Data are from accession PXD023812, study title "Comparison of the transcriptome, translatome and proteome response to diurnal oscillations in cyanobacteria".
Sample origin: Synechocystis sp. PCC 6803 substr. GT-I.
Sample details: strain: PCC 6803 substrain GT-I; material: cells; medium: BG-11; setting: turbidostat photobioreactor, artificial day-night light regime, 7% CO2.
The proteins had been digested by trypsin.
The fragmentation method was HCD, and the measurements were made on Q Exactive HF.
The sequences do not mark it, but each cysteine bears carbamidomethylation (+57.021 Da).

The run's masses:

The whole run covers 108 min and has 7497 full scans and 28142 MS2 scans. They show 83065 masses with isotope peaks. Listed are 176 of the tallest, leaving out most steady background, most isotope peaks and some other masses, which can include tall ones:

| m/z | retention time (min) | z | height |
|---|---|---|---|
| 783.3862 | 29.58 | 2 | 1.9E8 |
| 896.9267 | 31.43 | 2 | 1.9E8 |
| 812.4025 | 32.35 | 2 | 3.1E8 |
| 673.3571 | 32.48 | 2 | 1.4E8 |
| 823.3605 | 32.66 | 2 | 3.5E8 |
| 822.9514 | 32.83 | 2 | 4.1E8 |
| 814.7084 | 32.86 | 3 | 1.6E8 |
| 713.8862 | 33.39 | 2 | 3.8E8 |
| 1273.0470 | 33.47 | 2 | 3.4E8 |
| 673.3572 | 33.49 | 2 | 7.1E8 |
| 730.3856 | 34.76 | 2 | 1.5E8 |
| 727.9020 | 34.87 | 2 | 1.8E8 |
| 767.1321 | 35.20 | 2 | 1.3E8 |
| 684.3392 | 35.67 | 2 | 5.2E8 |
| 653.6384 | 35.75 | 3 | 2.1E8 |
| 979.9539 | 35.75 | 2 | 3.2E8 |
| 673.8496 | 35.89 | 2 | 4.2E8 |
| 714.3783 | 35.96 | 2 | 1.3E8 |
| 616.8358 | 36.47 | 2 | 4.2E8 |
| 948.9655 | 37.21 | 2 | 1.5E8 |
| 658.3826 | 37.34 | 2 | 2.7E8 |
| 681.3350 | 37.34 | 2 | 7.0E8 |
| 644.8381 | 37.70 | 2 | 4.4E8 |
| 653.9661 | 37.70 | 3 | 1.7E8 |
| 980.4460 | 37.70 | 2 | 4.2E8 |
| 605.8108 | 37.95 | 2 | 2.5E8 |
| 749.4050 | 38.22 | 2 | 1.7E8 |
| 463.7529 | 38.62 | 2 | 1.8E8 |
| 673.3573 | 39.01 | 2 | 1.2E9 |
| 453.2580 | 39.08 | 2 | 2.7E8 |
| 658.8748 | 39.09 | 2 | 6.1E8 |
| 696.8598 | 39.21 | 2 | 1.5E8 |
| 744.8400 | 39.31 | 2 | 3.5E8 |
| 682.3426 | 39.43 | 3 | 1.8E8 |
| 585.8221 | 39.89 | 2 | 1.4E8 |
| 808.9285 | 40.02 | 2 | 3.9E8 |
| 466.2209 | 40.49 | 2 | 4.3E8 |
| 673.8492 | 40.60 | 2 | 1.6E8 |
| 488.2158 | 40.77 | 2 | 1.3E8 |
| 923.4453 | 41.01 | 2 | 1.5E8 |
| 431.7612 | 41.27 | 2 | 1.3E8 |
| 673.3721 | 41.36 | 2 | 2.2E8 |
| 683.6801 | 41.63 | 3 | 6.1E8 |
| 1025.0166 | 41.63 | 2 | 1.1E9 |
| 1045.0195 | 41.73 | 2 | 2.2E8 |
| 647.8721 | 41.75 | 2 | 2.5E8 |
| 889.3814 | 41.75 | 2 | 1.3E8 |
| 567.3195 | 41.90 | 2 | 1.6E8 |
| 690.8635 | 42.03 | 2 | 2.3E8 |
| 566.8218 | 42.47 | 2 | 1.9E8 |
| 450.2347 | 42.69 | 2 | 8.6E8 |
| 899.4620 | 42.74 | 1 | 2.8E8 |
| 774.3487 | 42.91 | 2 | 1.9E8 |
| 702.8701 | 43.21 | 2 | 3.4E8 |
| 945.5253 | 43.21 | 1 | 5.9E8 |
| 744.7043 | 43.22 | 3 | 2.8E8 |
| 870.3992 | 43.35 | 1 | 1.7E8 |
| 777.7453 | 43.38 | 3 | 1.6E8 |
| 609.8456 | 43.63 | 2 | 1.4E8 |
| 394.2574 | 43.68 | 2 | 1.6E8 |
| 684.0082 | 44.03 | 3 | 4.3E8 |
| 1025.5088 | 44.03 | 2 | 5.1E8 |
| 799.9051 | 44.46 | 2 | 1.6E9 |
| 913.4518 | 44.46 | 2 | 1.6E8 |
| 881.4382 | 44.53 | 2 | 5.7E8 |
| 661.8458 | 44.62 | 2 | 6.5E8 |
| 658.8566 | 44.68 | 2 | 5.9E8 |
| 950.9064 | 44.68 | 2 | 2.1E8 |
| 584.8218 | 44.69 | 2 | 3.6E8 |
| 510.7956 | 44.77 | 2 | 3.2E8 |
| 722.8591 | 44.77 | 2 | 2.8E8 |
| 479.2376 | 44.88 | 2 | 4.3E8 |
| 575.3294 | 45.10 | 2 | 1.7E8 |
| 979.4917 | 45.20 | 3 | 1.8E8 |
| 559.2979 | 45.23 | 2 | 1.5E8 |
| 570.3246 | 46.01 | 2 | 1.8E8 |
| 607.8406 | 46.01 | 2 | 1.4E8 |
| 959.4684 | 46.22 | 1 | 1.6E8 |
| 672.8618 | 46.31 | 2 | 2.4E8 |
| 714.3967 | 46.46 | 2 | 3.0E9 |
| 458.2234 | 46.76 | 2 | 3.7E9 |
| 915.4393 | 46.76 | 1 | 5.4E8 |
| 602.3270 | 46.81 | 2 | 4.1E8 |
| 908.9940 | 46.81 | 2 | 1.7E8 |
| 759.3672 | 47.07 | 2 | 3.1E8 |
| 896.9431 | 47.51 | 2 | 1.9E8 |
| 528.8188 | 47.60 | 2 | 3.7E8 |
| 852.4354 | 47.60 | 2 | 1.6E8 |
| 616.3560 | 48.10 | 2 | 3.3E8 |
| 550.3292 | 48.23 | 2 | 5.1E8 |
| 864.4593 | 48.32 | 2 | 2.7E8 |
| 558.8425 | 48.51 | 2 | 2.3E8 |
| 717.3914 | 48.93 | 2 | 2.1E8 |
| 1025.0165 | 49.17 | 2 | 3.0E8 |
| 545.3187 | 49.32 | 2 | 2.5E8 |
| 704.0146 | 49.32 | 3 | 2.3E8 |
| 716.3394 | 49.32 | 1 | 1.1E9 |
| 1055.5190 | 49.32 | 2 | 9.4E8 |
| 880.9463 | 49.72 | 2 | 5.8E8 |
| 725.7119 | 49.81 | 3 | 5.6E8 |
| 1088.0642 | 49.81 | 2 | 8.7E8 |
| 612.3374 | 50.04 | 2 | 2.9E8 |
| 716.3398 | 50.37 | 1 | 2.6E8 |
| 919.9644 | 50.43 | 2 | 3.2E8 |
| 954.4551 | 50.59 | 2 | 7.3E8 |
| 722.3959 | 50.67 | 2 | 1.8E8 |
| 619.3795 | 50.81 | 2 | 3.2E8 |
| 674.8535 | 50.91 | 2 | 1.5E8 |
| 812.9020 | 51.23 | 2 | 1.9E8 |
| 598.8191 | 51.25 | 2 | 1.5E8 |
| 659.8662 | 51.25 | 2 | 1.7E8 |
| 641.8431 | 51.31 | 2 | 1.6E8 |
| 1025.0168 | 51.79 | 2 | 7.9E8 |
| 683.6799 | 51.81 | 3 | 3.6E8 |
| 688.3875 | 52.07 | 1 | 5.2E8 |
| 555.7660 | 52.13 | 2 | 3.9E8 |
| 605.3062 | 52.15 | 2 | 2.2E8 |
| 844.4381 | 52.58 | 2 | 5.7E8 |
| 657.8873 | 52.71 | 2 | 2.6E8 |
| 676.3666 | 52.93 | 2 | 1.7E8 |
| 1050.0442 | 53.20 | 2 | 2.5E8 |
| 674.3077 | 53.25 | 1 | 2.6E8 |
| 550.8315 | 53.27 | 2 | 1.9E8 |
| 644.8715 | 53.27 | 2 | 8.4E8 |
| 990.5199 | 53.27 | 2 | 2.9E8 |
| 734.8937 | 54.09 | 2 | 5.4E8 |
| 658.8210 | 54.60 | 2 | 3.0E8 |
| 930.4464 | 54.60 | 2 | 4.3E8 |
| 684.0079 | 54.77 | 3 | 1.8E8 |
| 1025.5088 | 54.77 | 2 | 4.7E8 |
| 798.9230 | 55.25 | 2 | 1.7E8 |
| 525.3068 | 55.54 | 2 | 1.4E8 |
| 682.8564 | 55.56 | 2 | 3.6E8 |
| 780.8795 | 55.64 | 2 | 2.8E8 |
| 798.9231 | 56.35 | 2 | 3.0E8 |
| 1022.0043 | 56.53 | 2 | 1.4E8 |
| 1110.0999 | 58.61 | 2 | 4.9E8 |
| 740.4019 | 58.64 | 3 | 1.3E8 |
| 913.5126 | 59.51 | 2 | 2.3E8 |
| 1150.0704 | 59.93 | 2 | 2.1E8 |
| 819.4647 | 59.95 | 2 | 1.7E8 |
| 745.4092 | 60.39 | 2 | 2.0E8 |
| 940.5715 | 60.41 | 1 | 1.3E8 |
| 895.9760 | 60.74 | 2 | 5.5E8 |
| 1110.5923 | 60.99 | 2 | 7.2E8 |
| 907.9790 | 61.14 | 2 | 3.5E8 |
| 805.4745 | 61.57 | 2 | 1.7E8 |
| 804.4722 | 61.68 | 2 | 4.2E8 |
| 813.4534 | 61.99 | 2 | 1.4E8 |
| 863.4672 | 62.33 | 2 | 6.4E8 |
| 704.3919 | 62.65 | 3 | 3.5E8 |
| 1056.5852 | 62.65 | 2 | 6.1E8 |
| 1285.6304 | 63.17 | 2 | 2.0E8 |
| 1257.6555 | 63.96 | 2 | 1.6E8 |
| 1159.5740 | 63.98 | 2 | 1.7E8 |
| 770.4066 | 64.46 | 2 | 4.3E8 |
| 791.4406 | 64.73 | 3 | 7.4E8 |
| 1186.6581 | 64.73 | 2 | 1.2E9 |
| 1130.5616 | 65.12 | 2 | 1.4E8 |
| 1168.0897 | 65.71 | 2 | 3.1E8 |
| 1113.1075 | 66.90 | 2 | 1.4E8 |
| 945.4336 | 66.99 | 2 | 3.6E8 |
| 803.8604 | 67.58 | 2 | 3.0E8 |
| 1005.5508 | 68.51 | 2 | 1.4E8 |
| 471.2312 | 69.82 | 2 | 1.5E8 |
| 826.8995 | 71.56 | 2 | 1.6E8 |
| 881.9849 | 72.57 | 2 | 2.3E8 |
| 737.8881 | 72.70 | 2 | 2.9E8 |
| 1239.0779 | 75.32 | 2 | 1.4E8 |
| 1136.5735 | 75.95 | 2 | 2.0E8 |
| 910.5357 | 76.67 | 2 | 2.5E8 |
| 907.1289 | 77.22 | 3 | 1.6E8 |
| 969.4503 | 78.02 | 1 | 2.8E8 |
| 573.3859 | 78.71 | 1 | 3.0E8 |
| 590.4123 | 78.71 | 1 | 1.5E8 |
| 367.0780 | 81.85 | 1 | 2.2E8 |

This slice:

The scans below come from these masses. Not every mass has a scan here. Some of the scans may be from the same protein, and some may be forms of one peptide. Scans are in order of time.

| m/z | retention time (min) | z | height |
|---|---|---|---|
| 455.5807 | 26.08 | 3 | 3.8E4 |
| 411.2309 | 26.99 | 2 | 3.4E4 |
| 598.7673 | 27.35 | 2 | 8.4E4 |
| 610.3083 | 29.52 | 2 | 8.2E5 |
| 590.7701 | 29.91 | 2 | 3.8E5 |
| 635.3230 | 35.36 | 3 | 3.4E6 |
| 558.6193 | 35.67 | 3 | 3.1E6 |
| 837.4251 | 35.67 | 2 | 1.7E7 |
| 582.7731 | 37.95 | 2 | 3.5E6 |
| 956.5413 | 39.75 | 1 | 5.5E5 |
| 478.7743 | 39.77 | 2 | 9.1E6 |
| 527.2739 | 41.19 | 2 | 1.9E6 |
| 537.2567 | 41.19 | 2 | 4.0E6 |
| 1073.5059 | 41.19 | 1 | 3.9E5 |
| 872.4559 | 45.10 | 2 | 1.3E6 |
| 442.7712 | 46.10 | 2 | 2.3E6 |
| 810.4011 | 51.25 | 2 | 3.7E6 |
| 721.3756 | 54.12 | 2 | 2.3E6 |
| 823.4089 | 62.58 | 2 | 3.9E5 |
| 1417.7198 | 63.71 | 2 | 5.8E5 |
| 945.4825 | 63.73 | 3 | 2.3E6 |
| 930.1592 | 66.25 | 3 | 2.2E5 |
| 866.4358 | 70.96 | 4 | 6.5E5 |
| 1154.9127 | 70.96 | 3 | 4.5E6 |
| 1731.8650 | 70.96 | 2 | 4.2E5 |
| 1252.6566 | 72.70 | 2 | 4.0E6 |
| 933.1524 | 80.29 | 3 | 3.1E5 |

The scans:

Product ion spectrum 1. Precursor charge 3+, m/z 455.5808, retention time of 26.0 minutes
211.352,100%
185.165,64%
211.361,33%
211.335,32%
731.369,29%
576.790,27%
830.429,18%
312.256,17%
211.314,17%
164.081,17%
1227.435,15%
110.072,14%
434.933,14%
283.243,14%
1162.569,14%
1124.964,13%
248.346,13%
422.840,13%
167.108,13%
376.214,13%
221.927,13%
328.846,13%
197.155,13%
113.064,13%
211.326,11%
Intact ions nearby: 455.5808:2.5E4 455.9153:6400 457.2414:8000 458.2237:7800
Fragment annotation: 731.369 -> y6; 830.429 -> y7; 576.790 -> y11^2; 185.165 -> a2; 110.072 -> immonium H
Top hit: LVAGGHVDAEQLR
Assignment confidence: 0.90
Source protein: General secretion pathway protein E (gspE, Q55155)

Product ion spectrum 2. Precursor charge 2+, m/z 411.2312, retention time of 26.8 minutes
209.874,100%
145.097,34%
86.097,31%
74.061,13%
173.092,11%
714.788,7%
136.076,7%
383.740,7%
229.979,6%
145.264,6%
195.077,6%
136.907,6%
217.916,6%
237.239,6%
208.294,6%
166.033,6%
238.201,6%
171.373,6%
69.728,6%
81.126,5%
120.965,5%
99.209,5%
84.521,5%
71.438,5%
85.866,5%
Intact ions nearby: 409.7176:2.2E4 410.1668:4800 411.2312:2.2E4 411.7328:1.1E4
Fragment annotation: 173.092 -> b2; 74.061 -> a1; 145.097 -> a2; 86.097 -> immonium L/I
Top hit: TAITM(+15.99)LR
Assignment confidence: 0.60
Other possibilities: something unlisted (0.40)
Source protein: Large ribosomal subunit protein bL25 (rplY, P73289), if the peptide is right

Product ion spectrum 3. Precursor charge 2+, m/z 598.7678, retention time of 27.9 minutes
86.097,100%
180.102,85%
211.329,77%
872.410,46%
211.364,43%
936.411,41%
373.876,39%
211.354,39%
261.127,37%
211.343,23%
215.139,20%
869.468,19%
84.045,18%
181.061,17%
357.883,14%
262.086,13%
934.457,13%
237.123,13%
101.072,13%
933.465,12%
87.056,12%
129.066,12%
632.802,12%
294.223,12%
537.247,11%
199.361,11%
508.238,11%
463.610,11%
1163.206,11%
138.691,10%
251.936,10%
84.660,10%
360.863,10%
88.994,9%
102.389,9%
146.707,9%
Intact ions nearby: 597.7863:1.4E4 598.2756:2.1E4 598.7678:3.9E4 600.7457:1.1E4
Fragment annotation: 936.411 -> y8; 261.127 -> b2; 872.410 -> y8-CH4SO; 84.045 -> immonium E-H2O; 86.097 -> immonium L/I
Top hit: IM(+15.99)ADM(+15.99)DIAER
Assignment confidence: 0.60
Other possibilities: something unlisted (0.40)
Source protein: General secretion pathway protein E (gspE, Q55155), if the peptide is right

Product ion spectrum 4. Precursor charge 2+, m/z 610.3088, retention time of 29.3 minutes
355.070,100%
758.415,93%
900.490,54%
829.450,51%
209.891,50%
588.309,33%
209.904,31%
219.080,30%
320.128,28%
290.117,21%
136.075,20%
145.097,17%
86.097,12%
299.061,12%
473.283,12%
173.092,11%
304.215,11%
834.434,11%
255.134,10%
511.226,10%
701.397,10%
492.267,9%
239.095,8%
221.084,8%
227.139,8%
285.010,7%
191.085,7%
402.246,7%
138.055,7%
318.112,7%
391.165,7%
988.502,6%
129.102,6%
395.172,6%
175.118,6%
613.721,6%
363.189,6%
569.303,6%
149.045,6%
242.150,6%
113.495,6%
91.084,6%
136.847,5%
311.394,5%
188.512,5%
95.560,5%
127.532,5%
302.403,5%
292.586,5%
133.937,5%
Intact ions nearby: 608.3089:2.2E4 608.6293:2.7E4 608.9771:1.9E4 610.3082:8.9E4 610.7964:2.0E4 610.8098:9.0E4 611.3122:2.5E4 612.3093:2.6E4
Fragment annotation: 175.118 -> y1; 402.246 -> y3; 473.283 -> y4; 588.309 -> y5; 701.397 -> y6; 758.415 -> y7; 829.450 -> y8; 900.490 -> y9; 173.092 -> b2; 320.128 -> b3; 391.165 -> b4; 145.097 -> a2; 191.085 -> int. AM(+15.99)-CO; 219.080 -> int. AM(+15.99); 242.150 -> int. AGI; 290.117 -> int. AM(+15.99)A; 86.097 -> immonium L/I
Top hit: TAM(+15.99)AAGIDAINR
Assignment confidence: 0.99
Source protein: Carboxysome shell protein CcmK4 (ccmK4, P73407)

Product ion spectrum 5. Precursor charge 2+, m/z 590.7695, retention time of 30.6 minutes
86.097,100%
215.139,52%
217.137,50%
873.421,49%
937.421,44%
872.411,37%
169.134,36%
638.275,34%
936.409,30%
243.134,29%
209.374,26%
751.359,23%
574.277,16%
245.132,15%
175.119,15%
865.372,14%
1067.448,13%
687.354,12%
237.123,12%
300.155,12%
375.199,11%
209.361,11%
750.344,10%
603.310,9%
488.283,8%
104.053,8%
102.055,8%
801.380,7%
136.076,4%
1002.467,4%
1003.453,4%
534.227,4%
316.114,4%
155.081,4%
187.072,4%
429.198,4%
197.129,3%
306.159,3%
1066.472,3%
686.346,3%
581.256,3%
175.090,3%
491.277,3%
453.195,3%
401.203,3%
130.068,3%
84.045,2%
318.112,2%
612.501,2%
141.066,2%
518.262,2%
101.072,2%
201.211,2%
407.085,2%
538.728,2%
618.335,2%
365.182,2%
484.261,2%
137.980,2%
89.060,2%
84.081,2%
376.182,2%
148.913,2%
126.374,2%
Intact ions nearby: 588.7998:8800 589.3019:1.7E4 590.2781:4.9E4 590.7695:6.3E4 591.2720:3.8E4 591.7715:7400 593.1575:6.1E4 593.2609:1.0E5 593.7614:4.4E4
Fragment annotation: 175.119 -> y1; 375.199 -> y3; 488.283 -> y4; 603.310 -> y5; 750.344 -> y6; 865.372 -> y7; 936.409 -> y8; 1067.448 -> y9; 534.227 -> y9^2; 245.132 -> b2; 686.346 -> y6-CH4SO; 872.411 -> y8-CH4SO; 1003.453 -> y9-CH4SO; 217.137 -> a2; 318.112 -> int. MAD; 84.045 -> immonium E-H2O; 86.097 -> immonium L/I; 102.055 -> immonium E; 104.053 -> immonium M
Top hit: IMADM(+15.99)DIAER
Assignment confidence: 0.99
Source protein: General secretion pathway protein E (gspE, Q55155)
Likely also present: LEGELGQM(+15.99)MR, charge 2, m/z 590.28; its peaks: 243.134 -> b2; 300.155 -> b3; 306.159 -> y2; 429.198 -> b4; 453.195 -> y3; 581.256 -> y4; 638.275 -> y5; 751.359 -> y6; 937.421 -> y8; 1066.472 -> y9

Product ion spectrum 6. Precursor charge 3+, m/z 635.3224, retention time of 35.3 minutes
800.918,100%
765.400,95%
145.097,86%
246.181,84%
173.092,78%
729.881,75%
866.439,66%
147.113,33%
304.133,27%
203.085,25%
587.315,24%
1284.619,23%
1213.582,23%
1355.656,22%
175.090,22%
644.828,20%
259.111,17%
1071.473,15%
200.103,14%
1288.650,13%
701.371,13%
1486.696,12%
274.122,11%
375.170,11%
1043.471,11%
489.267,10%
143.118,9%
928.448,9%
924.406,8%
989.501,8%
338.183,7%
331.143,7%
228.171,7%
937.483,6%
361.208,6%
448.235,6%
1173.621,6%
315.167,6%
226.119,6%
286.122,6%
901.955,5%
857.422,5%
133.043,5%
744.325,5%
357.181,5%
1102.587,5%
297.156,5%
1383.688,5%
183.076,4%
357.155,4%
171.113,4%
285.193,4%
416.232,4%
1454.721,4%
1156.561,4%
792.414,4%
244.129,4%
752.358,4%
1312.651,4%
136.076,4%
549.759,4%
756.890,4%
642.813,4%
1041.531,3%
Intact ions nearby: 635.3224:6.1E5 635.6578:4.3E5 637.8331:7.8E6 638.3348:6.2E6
Fragment annotation: 147.113 -> y1; 246.181 -> y2; 361.208 -> y3; 489.267 -> y5; 989.501 -> y9; 1102.587 -> y10; 1173.621 -> y11; 587.315 -> y11^2; 1288.650 -> y12; 644.828 -> y12^2; 701.371 -> y13^2; 729.881 -> y14^2; 765.400 -> y15^2; 800.918 -> y16^2; 866.439 -> y17^2; 901.955 -> y18^2; 173.092 -> b2; 304.133 -> b3; 375.170 -> b4; 228.171 -> y2-H2O; 756.890 -> y15-NH3^2; 286.122 -> b3-H2O; 145.097 -> a2; 143.118 -> int. GI-CO; 171.113 -> int. GI; 175.090 -> int. AM-CO; 200.103 -> int. AAG; 203.085 -> int. AM; 274.122 -> int. AMA; 331.143 -> int. MAAG
Top hit: TAMAAGIDAINRTEGADVK
Assignment confidence: 0.99
Source protein: Carboxysome shell protein CcmK4 (ccmK4, P73407)

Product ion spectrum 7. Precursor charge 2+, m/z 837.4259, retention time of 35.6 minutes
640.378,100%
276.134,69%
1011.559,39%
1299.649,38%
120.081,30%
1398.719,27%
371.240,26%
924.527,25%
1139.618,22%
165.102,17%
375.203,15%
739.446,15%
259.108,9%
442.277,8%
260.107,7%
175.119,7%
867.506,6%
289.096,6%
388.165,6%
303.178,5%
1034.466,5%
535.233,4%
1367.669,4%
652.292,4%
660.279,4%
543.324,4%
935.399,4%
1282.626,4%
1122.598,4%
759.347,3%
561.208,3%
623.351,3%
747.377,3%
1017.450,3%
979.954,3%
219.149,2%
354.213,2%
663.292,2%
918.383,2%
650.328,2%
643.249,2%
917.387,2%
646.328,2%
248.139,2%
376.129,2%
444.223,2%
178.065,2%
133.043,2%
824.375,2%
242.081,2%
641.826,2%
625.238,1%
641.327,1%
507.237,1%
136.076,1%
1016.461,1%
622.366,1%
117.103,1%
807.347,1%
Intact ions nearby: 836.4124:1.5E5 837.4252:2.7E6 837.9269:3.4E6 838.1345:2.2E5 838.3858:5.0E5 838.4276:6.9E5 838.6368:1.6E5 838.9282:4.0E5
Fragment annotation: 175.119 -> y1; 371.240 -> y3; 442.277 -> y4; 543.324 -> y5; 640.378 -> y6; 739.446 -> y7; 867.506 -> y8; 924.527 -> y9; 1011.559 -> y10; 1139.618 -> y11; 1299.649 -> y12; 650.328 -> y12^2; 1398.719 -> y13; 276.134 -> b2; 375.203 -> b3; 535.233 -> b4; 663.292 -> b5; 807.347 -> b7; 935.399 -> b8; 1034.466 -> b9; 354.213 -> y3-NH3; 622.366 -> y6-H2O; 623.351 -> y6-NH3; 1122.598 -> y11-NH3; 1282.626 -> y12-NH3; 641.327 -> y12-H2O^2; 259.108 -> b2-NH3; 917.387 -> b8-H2O; 918.383 -> b8-NH3; 1016.461 -> b9-H2O; 1017.450 -> b9-NH3; 248.139 -> a2; 507.237 -> a4; 260.107 -> int. VC; 289.096 -> int. CQ; 376.129 -> int. CQS; 388.165 -> int. QVC; 120.081 -> immonium F; 133.043 -> immonium C(cam); 641.826 -> y12-H2O^2 iso1
Top hit: FQVCQSGQVPTAPVR
Assignment confidence: 0.99
Source protein: Sll1380 protein (sll1380, P74162)

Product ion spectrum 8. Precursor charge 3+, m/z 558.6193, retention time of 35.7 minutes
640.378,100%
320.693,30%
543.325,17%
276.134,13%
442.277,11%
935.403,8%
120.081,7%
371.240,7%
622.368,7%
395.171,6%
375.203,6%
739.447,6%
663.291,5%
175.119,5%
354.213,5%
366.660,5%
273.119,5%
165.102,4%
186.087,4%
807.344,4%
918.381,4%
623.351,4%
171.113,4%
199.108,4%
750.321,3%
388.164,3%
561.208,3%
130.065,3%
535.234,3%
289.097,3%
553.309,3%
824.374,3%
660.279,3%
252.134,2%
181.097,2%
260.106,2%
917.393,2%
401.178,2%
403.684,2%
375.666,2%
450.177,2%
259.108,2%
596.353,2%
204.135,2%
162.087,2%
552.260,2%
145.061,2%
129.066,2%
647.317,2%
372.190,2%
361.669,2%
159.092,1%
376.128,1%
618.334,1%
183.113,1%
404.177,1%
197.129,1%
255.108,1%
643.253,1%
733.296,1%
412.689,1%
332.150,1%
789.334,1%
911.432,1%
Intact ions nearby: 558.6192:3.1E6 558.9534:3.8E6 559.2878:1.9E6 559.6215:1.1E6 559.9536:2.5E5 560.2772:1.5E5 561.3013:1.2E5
Same neutral mass as scan 7, in a different charge state and at about the same time. Recurring here: scan 7's b7, b8, y1, y3, y4, y5, y6 and y7.
Fragment annotation: 175.119 -> y1; 371.240 -> y3; 442.277 -> y4; 543.325 -> y5; 640.378 -> y6; 320.693 -> y6^2; 739.447 -> y7; 276.134 -> b2; 375.203 -> b3; 535.234 -> b4; 663.291 -> b5; 750.321 -> b6; 807.344 -> b7; 935.403 -> b8; 354.213 -> y3-NH3; 622.368 -> y6-H2O; 623.351 -> y6-NH3; 259.108 -> b2-NH3; 733.296 -> b6-NH3; 789.334 -> b7-H2O; 917.393 -> b8-H2O; 918.381 -> b8-NH3; 145.061 -> int. SG; 171.113 -> int. PT-CO; 181.097 -> int. PT-H2O; 186.087 -> int. GQ; 197.129 -> int. VP; 199.108 -> int. PT; 255.108 -> int. QSG-H2O; 260.106 -> int. VC; 273.119 -> int. QSG; 289.097 -> int. CQ; 372.190 -> int. SGQV; 376.128 -> int. CQS; 388.164 -> int. QVC; 401.178 -> int. QSGQ; 120.081 -> immonium F
Top hit: FQVCQSGQVPTAPVR
Assignment confidence: 0.99
Source protein: Sll1380 protein (sll1380, P74162)

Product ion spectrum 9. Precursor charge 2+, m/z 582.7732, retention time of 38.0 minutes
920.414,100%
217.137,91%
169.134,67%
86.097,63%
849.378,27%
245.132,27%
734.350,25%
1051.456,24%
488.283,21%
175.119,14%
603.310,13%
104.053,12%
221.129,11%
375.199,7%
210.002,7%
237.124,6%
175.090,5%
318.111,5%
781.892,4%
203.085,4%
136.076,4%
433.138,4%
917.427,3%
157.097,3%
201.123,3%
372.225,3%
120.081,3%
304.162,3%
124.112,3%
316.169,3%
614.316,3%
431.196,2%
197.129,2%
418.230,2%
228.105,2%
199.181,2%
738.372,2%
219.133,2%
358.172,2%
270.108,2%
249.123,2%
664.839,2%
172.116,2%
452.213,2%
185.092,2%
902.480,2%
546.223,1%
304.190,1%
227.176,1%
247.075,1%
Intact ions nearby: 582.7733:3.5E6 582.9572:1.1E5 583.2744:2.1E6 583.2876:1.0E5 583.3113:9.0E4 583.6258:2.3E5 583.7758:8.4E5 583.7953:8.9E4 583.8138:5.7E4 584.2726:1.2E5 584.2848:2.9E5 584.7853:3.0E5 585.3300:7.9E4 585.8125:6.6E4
Against scan 5, this peptide measures about 15.99 Da lighter. Recurring here: that scan's b2, y1, y3, y4 and y5. Shifted by that mass: that scan's y6 to 734.350, y7 to 849.378, y8 to 920.414, y9 to 1051.456.
Fragment annotation: 175.119 -> y1; 304.162 -> y2; 375.199 -> y3; 488.283 -> y4; 603.310 -> y5; 734.350 -> y6; 849.378 -> y7; 920.414 -> y8; 1051.456 -> y9; 245.132 -> b2; 316.169 -> b3; 431.196 -> b4; 358.172 -> y3-NH3; 217.137 -> a2; 175.090 -> int. MA-CO; 203.085 -> int. MA; 247.075 -> int. DM; 318.111 -> int. MAD; 433.138 -> int. ADMD; 86.097 -> immonium L/I; 104.053 -> immonium M
Top hit: IMADMDIAER
Assignment confidence: 0.99
Source protein: General secretion pathway protein E (gspE, Q55155)

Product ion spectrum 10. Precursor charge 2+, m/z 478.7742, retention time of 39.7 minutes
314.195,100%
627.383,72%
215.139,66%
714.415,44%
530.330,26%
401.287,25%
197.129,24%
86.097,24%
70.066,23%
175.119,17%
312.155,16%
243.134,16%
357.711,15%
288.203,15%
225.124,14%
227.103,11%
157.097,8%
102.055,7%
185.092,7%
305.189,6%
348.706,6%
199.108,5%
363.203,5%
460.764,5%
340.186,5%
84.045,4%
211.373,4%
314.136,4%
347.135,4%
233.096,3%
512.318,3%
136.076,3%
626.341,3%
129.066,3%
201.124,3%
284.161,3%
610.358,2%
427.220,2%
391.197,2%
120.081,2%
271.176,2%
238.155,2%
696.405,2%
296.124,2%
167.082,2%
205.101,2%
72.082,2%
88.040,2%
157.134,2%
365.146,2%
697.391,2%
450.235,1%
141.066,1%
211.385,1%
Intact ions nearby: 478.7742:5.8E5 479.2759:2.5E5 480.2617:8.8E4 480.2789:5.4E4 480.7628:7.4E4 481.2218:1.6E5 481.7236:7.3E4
Fragment annotation: 175.119 -> y1; 288.203 -> y2; 401.287 -> y3; 530.330 -> y4; 627.383 -> y5; 314.195 -> y5^2; 714.415 -> y6; 357.711 -> y6^2; 243.134 -> b2; 427.220 -> b4; 271.176 -> y2-NH3; 512.318 -> y4-H2O; 610.358 -> y5-NH3; 305.189 -> y5-H2O^2; 696.405 -> y6-H2O; 697.391 -> y6-NH3; 348.706 -> y6-H2O^2; 225.124 -> b2-H2O; 312.155 -> b3-H2O; 102.055 -> a1; 215.139 -> a2; 157.097 -> int. SP-CO; 167.082 -> int. SP-H2O; 185.092 -> int. SP; 199.108 -> int. PE-CO; 201.124 -> int. LS; 227.103 -> int. PE; 296.124 -> int. SPE-H2O; 314.136 -> int. SPE; 340.186 -> int. PEL; 70.066 -> immonium P; 84.045 -> immonium E-H2O; 86.097 -> immonium L/I
Top hit: ELSPELLR
Assignment confidence: 0.99
Source protein: General secretion pathway protein E (gspE, Q55155)

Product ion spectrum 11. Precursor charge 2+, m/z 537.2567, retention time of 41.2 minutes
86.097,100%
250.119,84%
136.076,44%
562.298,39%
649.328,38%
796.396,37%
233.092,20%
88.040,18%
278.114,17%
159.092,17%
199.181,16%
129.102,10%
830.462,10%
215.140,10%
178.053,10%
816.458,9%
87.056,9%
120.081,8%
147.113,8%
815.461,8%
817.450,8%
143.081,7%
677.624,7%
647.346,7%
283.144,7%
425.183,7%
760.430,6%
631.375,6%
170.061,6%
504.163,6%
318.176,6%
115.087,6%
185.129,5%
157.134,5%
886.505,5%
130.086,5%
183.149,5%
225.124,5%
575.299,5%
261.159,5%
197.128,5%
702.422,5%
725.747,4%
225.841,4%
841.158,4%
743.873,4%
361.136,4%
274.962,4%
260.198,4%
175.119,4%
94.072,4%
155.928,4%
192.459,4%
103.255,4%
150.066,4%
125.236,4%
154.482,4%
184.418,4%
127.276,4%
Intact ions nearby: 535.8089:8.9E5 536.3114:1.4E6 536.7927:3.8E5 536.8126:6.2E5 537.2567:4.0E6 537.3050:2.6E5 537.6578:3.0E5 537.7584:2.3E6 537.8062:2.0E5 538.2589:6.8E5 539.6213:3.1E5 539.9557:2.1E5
Fragment annotation: 147.113 -> y1; 261.159 -> y2; 318.176 -> y3; 562.298 -> y5; 649.328 -> y6; 796.396 -> y7; 278.114 -> b2; 425.183 -> b3; 129.102 -> y1-H2O; 130.086 -> y1-NH3; 87.056 -> a1; 250.119 -> a2; 120.081 -> immonium F; 136.076 -> immonium Y
Top hit: NYFSPFGNK
Assignment confidence: 0.99
Source protein: General secretion pathway protein E (gspE, Q55155)

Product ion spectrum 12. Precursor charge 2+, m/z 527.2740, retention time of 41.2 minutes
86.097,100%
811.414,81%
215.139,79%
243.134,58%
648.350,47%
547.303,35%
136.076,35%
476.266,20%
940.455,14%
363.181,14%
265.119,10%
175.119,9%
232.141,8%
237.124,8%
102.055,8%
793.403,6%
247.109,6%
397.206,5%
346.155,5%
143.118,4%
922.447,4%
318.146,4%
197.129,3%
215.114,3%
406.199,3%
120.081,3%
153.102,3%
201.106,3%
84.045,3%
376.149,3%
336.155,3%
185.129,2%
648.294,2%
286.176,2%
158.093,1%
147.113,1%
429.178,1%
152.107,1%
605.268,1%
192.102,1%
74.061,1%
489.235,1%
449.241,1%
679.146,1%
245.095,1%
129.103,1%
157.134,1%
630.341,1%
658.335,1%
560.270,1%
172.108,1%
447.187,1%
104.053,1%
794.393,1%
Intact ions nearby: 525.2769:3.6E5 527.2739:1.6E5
Fragment annotation: 175.119 -> y1; 232.141 -> y2; 363.181 -> y3; 476.266 -> y4; 547.303 -> y5; 648.350 -> y6; 811.414 -> y7; 940.455 -> y8; 243.134 -> b2; 406.199 -> b3; 158.093 -> y1-NH3; 215.114 -> y2-NH3; 346.155 -> y3-NH3; 630.341 -> y6-H2O; 793.403 -> y7-H2O; 794.393 -> y7-NH3; 397.206 -> y7-H2O^2; 922.447 -> y8-H2O; 489.235 -> b4-H2O; 560.270 -> b5-H2O; 215.139 -> a2; 157.134 -> int. AL-CO; 185.129 -> int. AL; 237.124 -> int. YT-CO; 247.109 -> int. YT-H2O; 265.119 -> int. YT; 286.176 -> int. TAL; 318.146 -> int. YTA-H2O; 336.155 -> int. YTA; 449.241 -> int. YTAL; 74.061 -> immonium T; 84.045 -> immonium E-H2O; 86.097 -> immonium L/I; 102.055 -> immonium E; 104.053 -> immonium M; 136.076 -> immonium Y
Top hit: LEYTALMGR
Assignment confidence: 0.99
Source protein: Sll1380 protein (sll1380, P74162)

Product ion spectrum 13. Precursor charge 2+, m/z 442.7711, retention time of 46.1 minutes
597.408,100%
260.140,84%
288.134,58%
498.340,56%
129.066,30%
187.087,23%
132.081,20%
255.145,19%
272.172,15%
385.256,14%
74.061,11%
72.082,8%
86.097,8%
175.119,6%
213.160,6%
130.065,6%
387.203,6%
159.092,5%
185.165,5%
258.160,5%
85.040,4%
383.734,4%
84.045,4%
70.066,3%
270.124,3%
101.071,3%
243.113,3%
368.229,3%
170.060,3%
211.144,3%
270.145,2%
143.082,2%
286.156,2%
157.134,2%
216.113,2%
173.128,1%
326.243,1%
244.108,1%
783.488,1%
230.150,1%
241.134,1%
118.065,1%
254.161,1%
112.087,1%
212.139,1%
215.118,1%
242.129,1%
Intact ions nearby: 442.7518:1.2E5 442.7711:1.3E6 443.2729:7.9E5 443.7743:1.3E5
Fragment annotation: 175.119 -> y1; 272.172 -> y2; 385.256 -> y3; 498.340 -> y4; 597.408 -> y5; 783.488 -> y6; 288.134 -> b2; 387.203 -> b3; 254.161 -> y2-H2O; 255.145 -> y2-NH3; 368.229 -> y3-NH3; 383.734 -> y6-NH3^2; 270.124 -> b2-H2O; 74.061 -> a1; 260.140 -> a2; 185.165 -> int. VI-CO; 211.144 -> int. IP; 213.160 -> int. VI; 258.160 -> int. WV-CO; 286.156 -> int. WV; 326.243 -> int. VII; 70.066 -> immonium P; 72.082 -> immonium V; 86.097 -> immonium L/I; 112.087 -> immonium R-NH3; 159.092 -> immonium W
Top hit: TWVIIPR
Assignment confidence: 0.99
Source protein: Carboxysome shell protein CcmK4 (ccmK4, P73407)

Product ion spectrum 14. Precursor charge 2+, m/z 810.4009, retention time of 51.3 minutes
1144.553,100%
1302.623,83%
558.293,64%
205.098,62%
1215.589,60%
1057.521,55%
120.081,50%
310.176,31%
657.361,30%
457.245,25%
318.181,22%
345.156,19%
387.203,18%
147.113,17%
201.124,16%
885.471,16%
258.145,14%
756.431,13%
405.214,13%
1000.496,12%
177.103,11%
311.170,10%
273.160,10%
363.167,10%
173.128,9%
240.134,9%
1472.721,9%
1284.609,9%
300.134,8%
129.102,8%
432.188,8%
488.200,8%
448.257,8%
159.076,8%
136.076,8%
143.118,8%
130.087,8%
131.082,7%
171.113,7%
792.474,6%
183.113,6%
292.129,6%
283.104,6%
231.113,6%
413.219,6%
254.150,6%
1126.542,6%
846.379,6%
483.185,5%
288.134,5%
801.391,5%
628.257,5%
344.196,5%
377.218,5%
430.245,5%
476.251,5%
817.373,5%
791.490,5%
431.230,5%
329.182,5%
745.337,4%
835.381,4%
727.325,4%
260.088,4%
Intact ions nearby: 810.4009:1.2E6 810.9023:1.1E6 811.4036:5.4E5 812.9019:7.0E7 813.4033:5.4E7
Fragment annotation: 147.113 -> y1; 310.176 -> y2; 457.245 -> y3; 558.293 -> y4; 657.361 -> y5; 756.431 -> y6; 885.471 -> y7; 1000.496 -> y8; 1057.521 -> y9; 1144.553 -> y10; 1215.589 -> y11; 1302.623 -> y12; 1472.721 -> y14; 205.098 -> b2; 318.181 -> b3; 405.214 -> b4; 476.251 -> b5; 129.102 -> y1-H2O; 130.087 -> y1-NH3; 1126.542 -> y10-H2O; 1284.609 -> y12-H2O; 387.203 -> b4-H2O; 177.103 -> a2; 377.218 -> a4; 448.257 -> a5; 801.391 -> prec-H2O^2; 131.082 -> int. SA-CO; 143.118 -> int. GL-CO; 159.076 -> int. SA; 171.113 -> int. GL; 173.128 -> int. LS-CO; 183.113 -> int. LS-H2O; 201.124 -> int. LS; 240.134 -> int. GLS-H2O; 258.145 -> int. GLS; 260.088 -> int. SGD; 329.182 -> int. GLSA; 120.081 -> immonium F; 136.076 -> immonium Y
Top hit: FGLSASGDEVVTFYK
Assignment confidence: 0.99
Source protein: General secretion pathway protein E (gspE, Q55155)

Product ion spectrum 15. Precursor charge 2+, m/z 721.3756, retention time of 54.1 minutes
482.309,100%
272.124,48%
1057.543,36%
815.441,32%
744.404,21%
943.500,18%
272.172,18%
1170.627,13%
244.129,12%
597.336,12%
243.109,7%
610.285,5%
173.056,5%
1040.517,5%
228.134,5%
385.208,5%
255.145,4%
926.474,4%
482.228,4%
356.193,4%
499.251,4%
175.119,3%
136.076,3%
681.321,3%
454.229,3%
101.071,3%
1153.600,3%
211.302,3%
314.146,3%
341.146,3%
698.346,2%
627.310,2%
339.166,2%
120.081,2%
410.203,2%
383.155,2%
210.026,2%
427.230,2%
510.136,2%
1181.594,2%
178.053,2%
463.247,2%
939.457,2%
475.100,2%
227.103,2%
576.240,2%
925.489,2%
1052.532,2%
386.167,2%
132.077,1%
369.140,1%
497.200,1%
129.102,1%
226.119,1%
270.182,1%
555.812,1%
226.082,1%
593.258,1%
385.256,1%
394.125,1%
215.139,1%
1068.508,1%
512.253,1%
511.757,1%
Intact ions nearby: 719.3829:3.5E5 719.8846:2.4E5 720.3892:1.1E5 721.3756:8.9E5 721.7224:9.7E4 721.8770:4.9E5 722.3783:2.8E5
Fragment annotation: 175.119 -> y1; 272.172 -> y2; 385.256 -> y3; 482.309 -> y4; 597.336 -> y5; 744.404 -> y6; 815.441 -> y7; 943.500 -> y8; 1057.543 -> y9; 1170.627 -> y10; 173.056 -> b2; 272.124 -> b3; 385.208 -> b4; 499.251 -> b5; 627.310 -> b6; 698.346 -> b7; 255.145 -> y2-NH3; 925.489 -> y8-H2O; 926.474 -> y8-NH3; 463.247 -> y8-H2O^2; 1040.517 -> y9-NH3; 1153.600 -> y10-NH3; 482.228 -> b5-NH3; 610.285 -> b6-NH3; 681.321 -> b7-NH3; 244.129 -> a3; 228.134 -> int. LN; 243.109 -> int. NQ; 270.182 -> int. GVL; 314.146 -> int. NQA; 356.193 -> int. LNQ; 427.230 -> int. LNQA; 101.071 -> immonium Q; 120.081 -> immonium F
Top hit: DGVLNQAFDPLPR
Assignment confidence: 0.99
Source protein: General secretion pathway protein E (gspE, Q55155)

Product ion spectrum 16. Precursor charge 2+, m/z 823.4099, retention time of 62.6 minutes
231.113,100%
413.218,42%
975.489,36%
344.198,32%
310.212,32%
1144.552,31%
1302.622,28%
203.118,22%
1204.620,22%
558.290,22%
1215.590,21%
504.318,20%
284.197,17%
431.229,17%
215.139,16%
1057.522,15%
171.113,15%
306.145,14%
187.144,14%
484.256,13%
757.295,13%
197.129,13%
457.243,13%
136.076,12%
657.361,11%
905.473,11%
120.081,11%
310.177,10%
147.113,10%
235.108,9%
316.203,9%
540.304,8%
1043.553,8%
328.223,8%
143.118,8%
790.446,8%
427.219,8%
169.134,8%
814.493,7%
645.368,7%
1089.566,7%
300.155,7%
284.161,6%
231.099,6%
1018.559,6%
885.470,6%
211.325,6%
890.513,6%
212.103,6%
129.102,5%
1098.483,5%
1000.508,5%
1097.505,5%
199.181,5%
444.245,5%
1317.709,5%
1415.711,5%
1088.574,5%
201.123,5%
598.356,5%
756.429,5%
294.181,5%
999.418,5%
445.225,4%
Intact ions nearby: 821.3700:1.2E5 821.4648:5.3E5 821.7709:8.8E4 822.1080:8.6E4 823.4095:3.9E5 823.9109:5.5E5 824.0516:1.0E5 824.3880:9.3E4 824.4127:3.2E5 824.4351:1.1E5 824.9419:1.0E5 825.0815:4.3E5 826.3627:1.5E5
Against scan 14, this peptide measures about 26.02 Da heavier. The peaks in common include scan 14's y5, y6, y7, y8, y9, y10, y11 and y12. Shifted by that mass: scan 14's b2 to 231.113, b3 to 344.198, b4 to 431.229.
Fragment annotation: 147.113 -> y1; 310.177 -> y2; 457.243 -> y3; 558.290 -> y4; 657.361 -> y5; 756.429 -> y6; 885.470 -> y7; 1000.508 -> y8; 1057.522 -> y9; 1144.552 -> y10; 1215.590 -> y11; 1302.622 -> y12; 1415.711 -> y13; 231.113 -> b2; 344.198 -> b3; 431.229 -> b4; 129.102 -> y1-H2O; 413.218 -> b4-H2O; 484.256 -> b5-H2O; 203.118 -> a2; 316.203 -> a3; 143.118 -> int. GL-CO; 171.113 -> int. GL; 201.123 -> int. LS; 120.081 -> immonium F; 136.076 -> immonium Y
Top hit: (+26.02)-FGLSASGDEVVTFYK
Assignment confidence: 0.85
Other possibilities: something unlisted (0.15)
Source protein: General secretion pathway protein E (gspE, Q55155)

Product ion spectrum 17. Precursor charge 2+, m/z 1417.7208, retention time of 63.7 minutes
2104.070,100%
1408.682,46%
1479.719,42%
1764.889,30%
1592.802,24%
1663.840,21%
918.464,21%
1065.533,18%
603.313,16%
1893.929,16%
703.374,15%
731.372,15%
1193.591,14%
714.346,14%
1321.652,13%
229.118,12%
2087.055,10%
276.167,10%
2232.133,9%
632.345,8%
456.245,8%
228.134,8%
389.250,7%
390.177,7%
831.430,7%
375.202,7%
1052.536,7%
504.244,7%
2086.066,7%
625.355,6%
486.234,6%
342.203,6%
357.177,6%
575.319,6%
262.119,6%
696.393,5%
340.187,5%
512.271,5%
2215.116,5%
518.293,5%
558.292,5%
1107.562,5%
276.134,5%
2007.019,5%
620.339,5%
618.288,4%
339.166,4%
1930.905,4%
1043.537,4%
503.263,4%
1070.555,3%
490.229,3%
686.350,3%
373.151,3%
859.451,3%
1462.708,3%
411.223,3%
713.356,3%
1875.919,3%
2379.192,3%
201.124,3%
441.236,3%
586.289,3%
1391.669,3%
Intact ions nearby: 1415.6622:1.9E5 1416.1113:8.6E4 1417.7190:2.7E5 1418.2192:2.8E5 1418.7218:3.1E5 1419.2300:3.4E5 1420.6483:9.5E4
Fragment annotation: 276.167 -> y2; 389.250 -> y3; 518.293 -> y4; 703.374 -> y6; 831.430 -> y7; 918.464 -> y8; 1065.533 -> y9; 1193.591 -> y10; 1321.652 -> y11; 1408.682 -> y12; 1479.719 -> y13; 1592.802 -> y14; 1663.840 -> y15; 1764.889 -> y16; 1893.929 -> y17; 2007.019 -> y18; 2104.070 -> y19; 1052.536 -> y19^2; 2232.133 -> y20; 2379.192 -> y21; 229.118 -> b2; 342.203 -> b3; 456.245 -> b4; 603.313 -> b5; 731.372 -> b6; 1070.555 -> b9; 686.350 -> y6-NH3; 1875.919 -> y17-H2O; 2086.066 -> y19-H2O; 2087.055 -> y19-NH3; 1043.537 -> y19-H2O^2; 2215.116 -> y20-NH3; 1107.562 -> y20-H2O^2; 586.289 -> b5-NH3; 713.356 -> b6-H2O; 714.346 -> b6-NH3; 201.124 -> a2; 575.319 -> a5; 228.134 -> int. LN; 262.119 -> int. NF; 276.134 -> int. FQ; 339.166 -> int. ELN-H2O; 340.187 -> int. PLE; 357.177 -> int. ELN; 375.202 -> int. LNF; 390.177 -> int. NFQ; 441.236 -> int. PLET; 503.263 -> int. LNFQ; 504.244 -> int. ELNF; 512.271 -> int. PLETA; 625.355 -> int. PLETAL
Top hit: VELNFQPLETALASQQFSQANEITR
Assignment confidence: 0.99
Source protein: Sll1380 protein (sll1380, P74162)

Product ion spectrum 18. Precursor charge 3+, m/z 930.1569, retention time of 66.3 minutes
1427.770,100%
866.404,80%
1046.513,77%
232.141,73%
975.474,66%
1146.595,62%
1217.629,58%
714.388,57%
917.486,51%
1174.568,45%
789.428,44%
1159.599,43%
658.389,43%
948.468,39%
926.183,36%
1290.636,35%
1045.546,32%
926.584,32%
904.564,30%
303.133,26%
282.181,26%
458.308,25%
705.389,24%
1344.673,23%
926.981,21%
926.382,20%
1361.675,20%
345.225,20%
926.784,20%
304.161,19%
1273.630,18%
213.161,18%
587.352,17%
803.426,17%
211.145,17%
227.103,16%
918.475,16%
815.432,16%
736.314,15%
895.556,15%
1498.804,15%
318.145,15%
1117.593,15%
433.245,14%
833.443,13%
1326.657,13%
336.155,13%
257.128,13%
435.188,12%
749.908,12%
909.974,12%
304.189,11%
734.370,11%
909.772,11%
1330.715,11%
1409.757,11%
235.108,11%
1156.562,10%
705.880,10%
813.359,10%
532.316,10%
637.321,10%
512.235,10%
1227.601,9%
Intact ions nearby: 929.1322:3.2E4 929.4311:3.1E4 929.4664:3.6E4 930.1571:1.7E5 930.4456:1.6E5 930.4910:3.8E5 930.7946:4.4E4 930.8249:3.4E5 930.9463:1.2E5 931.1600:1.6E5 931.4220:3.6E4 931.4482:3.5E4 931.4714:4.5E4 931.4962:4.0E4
Fragment annotation: 232.141 -> y2; 345.225 -> y3; 458.308 -> y4; 587.352 -> y5; 658.389 -> y6; 789.428 -> y7; 917.486 -> y8; 1045.546 -> y9; 1146.595 -> y10; 1217.629 -> y11; 1330.715 -> y12; 1427.770 -> y13; 714.388 -> y13^2; 1498.804 -> y14; 749.908 -> y14^2; 1344.673 -> y25^2; 213.161 -> b2; 433.245 -> b4; 532.316 -> b5; 734.370 -> b7; 833.443 -> b8; 948.468 -> b9; 1409.757 -> y13-H2O; 705.389 -> y13-H2O^2; 705.880 -> y13-NH3^2; 815.432 -> b8-H2O; 211.145 -> int. PI; 282.181 -> int. API; 435.188 -> int. YGVD
Top hit: VLYGVDSVDP(+15.99)EVAPIATQQMAELIGR selected as M+1
Assignment confidence: 0.90
Source protein: General secretion pathway protein E (gspE, Q55155)

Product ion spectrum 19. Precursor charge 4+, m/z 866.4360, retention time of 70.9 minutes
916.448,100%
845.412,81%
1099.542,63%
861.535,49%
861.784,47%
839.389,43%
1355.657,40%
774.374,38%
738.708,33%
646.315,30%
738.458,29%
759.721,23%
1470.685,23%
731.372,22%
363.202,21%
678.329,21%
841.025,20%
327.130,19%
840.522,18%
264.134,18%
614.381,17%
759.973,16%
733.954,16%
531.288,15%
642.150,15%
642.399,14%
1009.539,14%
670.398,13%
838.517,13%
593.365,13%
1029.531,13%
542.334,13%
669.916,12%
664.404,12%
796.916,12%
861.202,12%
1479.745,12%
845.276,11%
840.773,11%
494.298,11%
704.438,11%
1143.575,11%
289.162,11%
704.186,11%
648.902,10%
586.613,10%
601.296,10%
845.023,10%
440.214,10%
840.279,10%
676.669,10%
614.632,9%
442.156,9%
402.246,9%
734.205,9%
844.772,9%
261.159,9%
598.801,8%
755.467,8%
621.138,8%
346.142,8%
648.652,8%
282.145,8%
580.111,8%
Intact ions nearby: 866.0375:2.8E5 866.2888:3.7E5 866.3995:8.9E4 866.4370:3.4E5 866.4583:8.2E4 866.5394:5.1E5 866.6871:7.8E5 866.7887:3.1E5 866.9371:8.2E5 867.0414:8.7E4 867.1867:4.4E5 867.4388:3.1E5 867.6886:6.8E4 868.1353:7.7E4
Fragment annotation: 289.162 -> y2; 402.246 -> y3; 531.288 -> y4; 646.315 -> y5; 774.374 -> y6; 845.412 -> y7; 916.448 -> y8; 1029.531 -> y9; 1143.575 -> y10; 1355.657 -> y12; 678.329 -> y12^2; 1470.685 -> y13; 261.159 -> b2; 542.334 -> b5; 670.398 -> b6; 1099.542 -> b10; 1479.745 -> b14; 642.399 -> a6; 264.134 -> int. PPS-H2O; 282.145 -> int. PPS; 327.130 -> int. PDN; 346.142 -> int. MVD; 440.214 -> int. PDNL; 442.156 -> int. DPDN; 494.298 -> int. PPSVL; 593.365 -> int. PPSVLV
Top hit: FLPLAQQEGDPPSVLVAMVDPDNLAAQDELNR
Assignment confidence: 0.99
Source protein: General secretion pathway protein E (gspE, Q55155)

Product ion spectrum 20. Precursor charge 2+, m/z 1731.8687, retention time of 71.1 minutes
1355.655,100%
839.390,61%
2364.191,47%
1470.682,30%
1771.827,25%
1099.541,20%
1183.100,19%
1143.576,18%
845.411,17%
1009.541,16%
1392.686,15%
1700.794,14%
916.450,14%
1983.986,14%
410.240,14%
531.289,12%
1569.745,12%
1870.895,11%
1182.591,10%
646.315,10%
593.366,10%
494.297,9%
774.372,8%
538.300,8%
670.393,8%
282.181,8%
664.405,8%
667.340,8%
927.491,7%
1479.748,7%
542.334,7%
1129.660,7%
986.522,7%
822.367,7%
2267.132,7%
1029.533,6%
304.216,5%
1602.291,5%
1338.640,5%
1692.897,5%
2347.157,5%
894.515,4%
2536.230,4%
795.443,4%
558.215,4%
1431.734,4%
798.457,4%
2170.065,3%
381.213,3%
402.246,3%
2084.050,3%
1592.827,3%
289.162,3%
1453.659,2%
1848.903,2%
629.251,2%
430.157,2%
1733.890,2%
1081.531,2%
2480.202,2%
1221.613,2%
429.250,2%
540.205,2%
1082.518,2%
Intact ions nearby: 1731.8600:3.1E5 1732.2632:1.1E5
Same neutral mass as scan 19, at another charge and at about the same time. Recurring here: that scan's y5, y6, y7, y8, y9, y10, y12 and y13.
Fragment annotation: 289.162 -> y2; 402.246 -> y3; 531.289 -> y4; 646.315 -> y5; 774.372 -> y6; 845.411 -> y7; 916.450 -> y8; 1029.533 -> y9; 1143.576 -> y10; 1355.655 -> y12; 1470.682 -> y13; 1569.745 -> y14; 1700.794 -> y15; 1771.827 -> y16; 1870.895 -> y17; 1983.986 -> y18; 2170.065 -> y20; 2267.132 -> y21; 2364.191 -> y22; 1182.591 -> y22^2; 2536.230 -> y24; 542.334 -> b5; 670.393 -> b6; 798.457 -> b7; 927.491 -> b8; 1099.541 -> b10; 1479.748 -> b14; 1592.827 -> b15; 1338.640 -> y12-NH3; 1453.659 -> y13-NH3; 2347.157 -> y22-NH3; 1081.531 -> b10-H2O; 1082.518 -> b10-NH3; 282.181 -> int. PLA; 381.213 -> int. PPSV; 410.240 -> int. PLAQ; 430.157 -> int. QEGD; 494.297 -> int. PPSVL; 538.300 -> int. PLAQQ; 593.366 -> int. PPSVLV; 667.340 -> int. PLAQQE; 1183.100 -> y22^2 iso1
Top hit: FLPLAQQEGDPPSVLVAMVDPDNLAAQDELNR
Assignment confidence: 0.99
Source protein: General secretion pathway protein E (gspE, Q55155)

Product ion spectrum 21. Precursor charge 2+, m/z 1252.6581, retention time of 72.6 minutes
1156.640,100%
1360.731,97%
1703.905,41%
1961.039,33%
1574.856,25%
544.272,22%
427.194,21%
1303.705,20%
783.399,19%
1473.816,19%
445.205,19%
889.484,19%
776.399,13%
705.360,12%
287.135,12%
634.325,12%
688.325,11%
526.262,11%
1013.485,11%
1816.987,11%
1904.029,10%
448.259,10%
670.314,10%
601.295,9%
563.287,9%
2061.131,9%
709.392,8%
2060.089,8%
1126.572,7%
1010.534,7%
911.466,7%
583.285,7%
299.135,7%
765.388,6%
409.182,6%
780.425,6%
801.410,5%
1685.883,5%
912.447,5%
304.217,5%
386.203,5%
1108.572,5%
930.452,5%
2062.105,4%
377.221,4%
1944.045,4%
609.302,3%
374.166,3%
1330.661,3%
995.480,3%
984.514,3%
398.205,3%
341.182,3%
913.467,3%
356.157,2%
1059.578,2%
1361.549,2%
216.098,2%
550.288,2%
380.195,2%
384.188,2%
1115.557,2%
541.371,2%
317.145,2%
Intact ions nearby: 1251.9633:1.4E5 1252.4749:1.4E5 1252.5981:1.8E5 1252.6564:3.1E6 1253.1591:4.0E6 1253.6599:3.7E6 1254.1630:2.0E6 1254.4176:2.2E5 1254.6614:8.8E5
Fragment annotation: 377.221 -> y3; 448.259 -> y4; 563.287 -> y5; 634.325 -> y6; 705.360 -> y7; 776.399 -> y8; 889.484 -> y9; 1059.578 -> y11; 1156.640 -> y12; 1303.705 -> y13; 1360.731 -> y14; 1473.816 -> y15; 1574.856 -> y16; 1703.905 -> y17; 1816.987 -> y18; 1904.029 -> y19; 1961.039 -> y20; 287.135 -> b3; 374.166 -> b4; 445.205 -> b5; 544.272 -> b6; 601.295 -> b7; 688.325 -> b8; 801.410 -> b9; 930.452 -> b10; 1685.883 -> y17-H2O; 356.157 -> b4-H2O; 427.194 -> b5-H2O; 526.262 -> b6-H2O; 583.285 -> b7-H2O; 670.314 -> b8-H2O; 783.399 -> b9-H2O; 912.447 -> b10-H2O; 1013.485 -> b11-H2O; 1126.572 -> b12-H2O; 1330.661 -> b14-H2O; 216.098 -> int. QS; 386.203 -> int. QSAV
Top hit: SAQSAVGSIETIGFPGILAAADAMVK
Assignment confidence: 0.99
Source protein: Carboxysome shell protein CcmK4 (ccmK4, P73407)

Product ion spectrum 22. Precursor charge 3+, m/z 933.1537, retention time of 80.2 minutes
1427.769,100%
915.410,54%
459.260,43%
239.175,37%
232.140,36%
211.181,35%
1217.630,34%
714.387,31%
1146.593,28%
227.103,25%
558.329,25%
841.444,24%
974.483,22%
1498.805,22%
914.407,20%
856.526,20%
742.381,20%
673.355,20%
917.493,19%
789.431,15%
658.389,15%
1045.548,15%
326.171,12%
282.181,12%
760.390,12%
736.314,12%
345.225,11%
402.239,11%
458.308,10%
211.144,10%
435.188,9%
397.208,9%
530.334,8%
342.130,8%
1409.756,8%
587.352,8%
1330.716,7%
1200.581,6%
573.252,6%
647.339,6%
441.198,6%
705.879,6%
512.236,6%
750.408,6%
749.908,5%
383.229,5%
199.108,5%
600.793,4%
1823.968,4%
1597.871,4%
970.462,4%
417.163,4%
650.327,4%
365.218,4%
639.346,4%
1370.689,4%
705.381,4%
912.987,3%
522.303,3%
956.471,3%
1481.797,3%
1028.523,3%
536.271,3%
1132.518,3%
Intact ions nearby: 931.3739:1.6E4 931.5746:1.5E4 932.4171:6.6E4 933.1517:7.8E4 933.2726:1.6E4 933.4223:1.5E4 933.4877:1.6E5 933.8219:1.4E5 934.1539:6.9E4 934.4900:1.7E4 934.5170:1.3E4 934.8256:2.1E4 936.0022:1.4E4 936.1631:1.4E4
Fragment annotation: 232.140 -> y2; 345.225 -> y3; 458.308 -> y4; 587.352 -> y5; 658.389 -> y6; 789.431 -> y7; 917.493 -> y8; 1045.548 -> y9; 1146.593 -> y10; 1217.630 -> y11; 1330.716 -> y12; 1427.769 -> y13; 714.387 -> y13^2; 1498.805 -> y14; 749.908 -> y14^2; 1597.871 -> y15; 1823.968 -> y17; 239.175 -> b2; 402.239 -> b3; 459.260 -> b4; 558.329 -> b5; 673.355 -> b6; 760.390 -> b7; 974.483 -> b9; 1200.581 -> b11; 1370.689 -> b13; 1028.523 -> y9-NH3; 1409.756 -> y13-H2O; 705.381 -> y13-H2O^2; 705.879 -> y13-NH3^2; 742.381 -> b7-H2O; 841.444 -> b8-H2O; 956.471 -> b9-H2O; 211.181 -> a2; 530.334 -> a5; 199.108 -> int. PE-CO; 211.144 -> int. PI; 227.103 -> int. PE; 282.181 -> int. API; 326.171 -> int. PEV; 342.130 -> int. DPE; 383.229 -> int. PIAT; 397.208 -> int. PEVA; 417.163 -> int. DSVD; 435.188 -> int. YGVD; 441.198 -> int. VDPE; 639.346 -> int. PIATQQ; 750.408 -> y14^2 iso1
Top hit: (+26.02)-VLYGVDSVDPEVAPIATQQMAELIGR
Assignment confidence: 0.90
Source protein: General secretion pathway protein E (gspE, Q55155)

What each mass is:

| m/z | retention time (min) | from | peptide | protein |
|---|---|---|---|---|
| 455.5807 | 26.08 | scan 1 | LVAGGHVDAEQLR | gspE |
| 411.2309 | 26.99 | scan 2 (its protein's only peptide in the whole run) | TAITM(+15.99)LR (uncertain) | rplY, if the peptide is right (rests on one peptide) |
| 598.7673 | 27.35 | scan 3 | IM(+15.99)ADM(+15.99)DIAER (uncertain) | gspE, if the peptide is right |
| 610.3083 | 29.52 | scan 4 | TAM(+15.99)AAGIDAINR | ccmK4 |
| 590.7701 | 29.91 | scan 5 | IMADM(+15.99)DIAER | gspE |
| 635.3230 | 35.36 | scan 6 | TAMAAGIDAINRTEGADVK | ccmK4 |
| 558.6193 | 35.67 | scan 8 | FQVCQSGQVPTAPVR | Sll1380 protein (P74162) |
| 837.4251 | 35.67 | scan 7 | FQVCQSGQVPTAPVR | Sll1380 protein (P74162) |
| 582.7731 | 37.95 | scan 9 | IMADMDIAER | gspE |
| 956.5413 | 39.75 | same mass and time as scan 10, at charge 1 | ELSPELLR | gspE |
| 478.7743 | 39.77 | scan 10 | ELSPELLR | gspE |
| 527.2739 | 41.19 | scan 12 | LEYTALMGR | Sll1380 protein (P74162) |
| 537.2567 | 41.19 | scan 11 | NYFSPFGNK | gspE |
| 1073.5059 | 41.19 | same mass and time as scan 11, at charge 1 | NYFSPFGNK | gspE |
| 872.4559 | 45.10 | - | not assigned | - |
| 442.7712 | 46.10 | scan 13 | TWVIIPR | ccmK4 |
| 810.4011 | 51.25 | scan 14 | FGLSASGDEVVTFYK | gspE |
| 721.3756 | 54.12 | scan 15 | DGVLNQAFDPLPR | gspE |
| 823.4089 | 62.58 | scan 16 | (+26.02)-FGLSASGDEVVTFYK | gspE |
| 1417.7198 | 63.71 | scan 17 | VELNFQPLETALASQQFSQANEITR | Sll1380 protein (P74162) |
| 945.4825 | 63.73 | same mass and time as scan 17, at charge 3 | VELNFQPLETALASQQFSQANEITR | Sll1380 protein (P74162) |
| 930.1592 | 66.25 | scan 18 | VLYGVDSVDP(+15.99)EVAPIATQQMAELIGR selected as M+1 | gspE |
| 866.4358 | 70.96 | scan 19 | FLPLAQQEGDPPSVLVAMVDPDNLAAQDELNR | gspE |
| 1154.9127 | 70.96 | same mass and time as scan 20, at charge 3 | FLPLAQQEGDPPSVLVAMVDPDNLAAQDELNR | gspE |
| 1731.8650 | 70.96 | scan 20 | FLPLAQQEGDPPSVLVAMVDPDNLAAQDELNR | gspE |
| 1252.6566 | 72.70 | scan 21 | SAQSAVGSIETIGFPGILAAADAMVK | ccmK4 |
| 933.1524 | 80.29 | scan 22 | (+26.02)-VLYGVDSVDPEVAPIATQQMAELIGR | gspE |

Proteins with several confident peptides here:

- Scans 1, 5, 9, 10, 11, 14, 15, 16, 18, 19, 20 and 22: 8 peptides of General secretion pathway protein E (gspE, Q55155). These scans cover residues 17-38, 62-69, 81-106, 118-149, 268-280, 292-301 and 525-539 of its 672 residues. Scan 3 may belong here too.
- Scans 4, 6, 13 and 21: 4 peptides of Carboxysome shell protein CcmK4 (ccmK4, P73407). These scans cover residues 2-27 and 57-82 of its 112 residues.
- Scans 7, 8, 12 and 17: 3 peptides of Sll1380 protein (sll1380, P74162). These scans cover residues 46-70 and 185-208 of its 214 residues.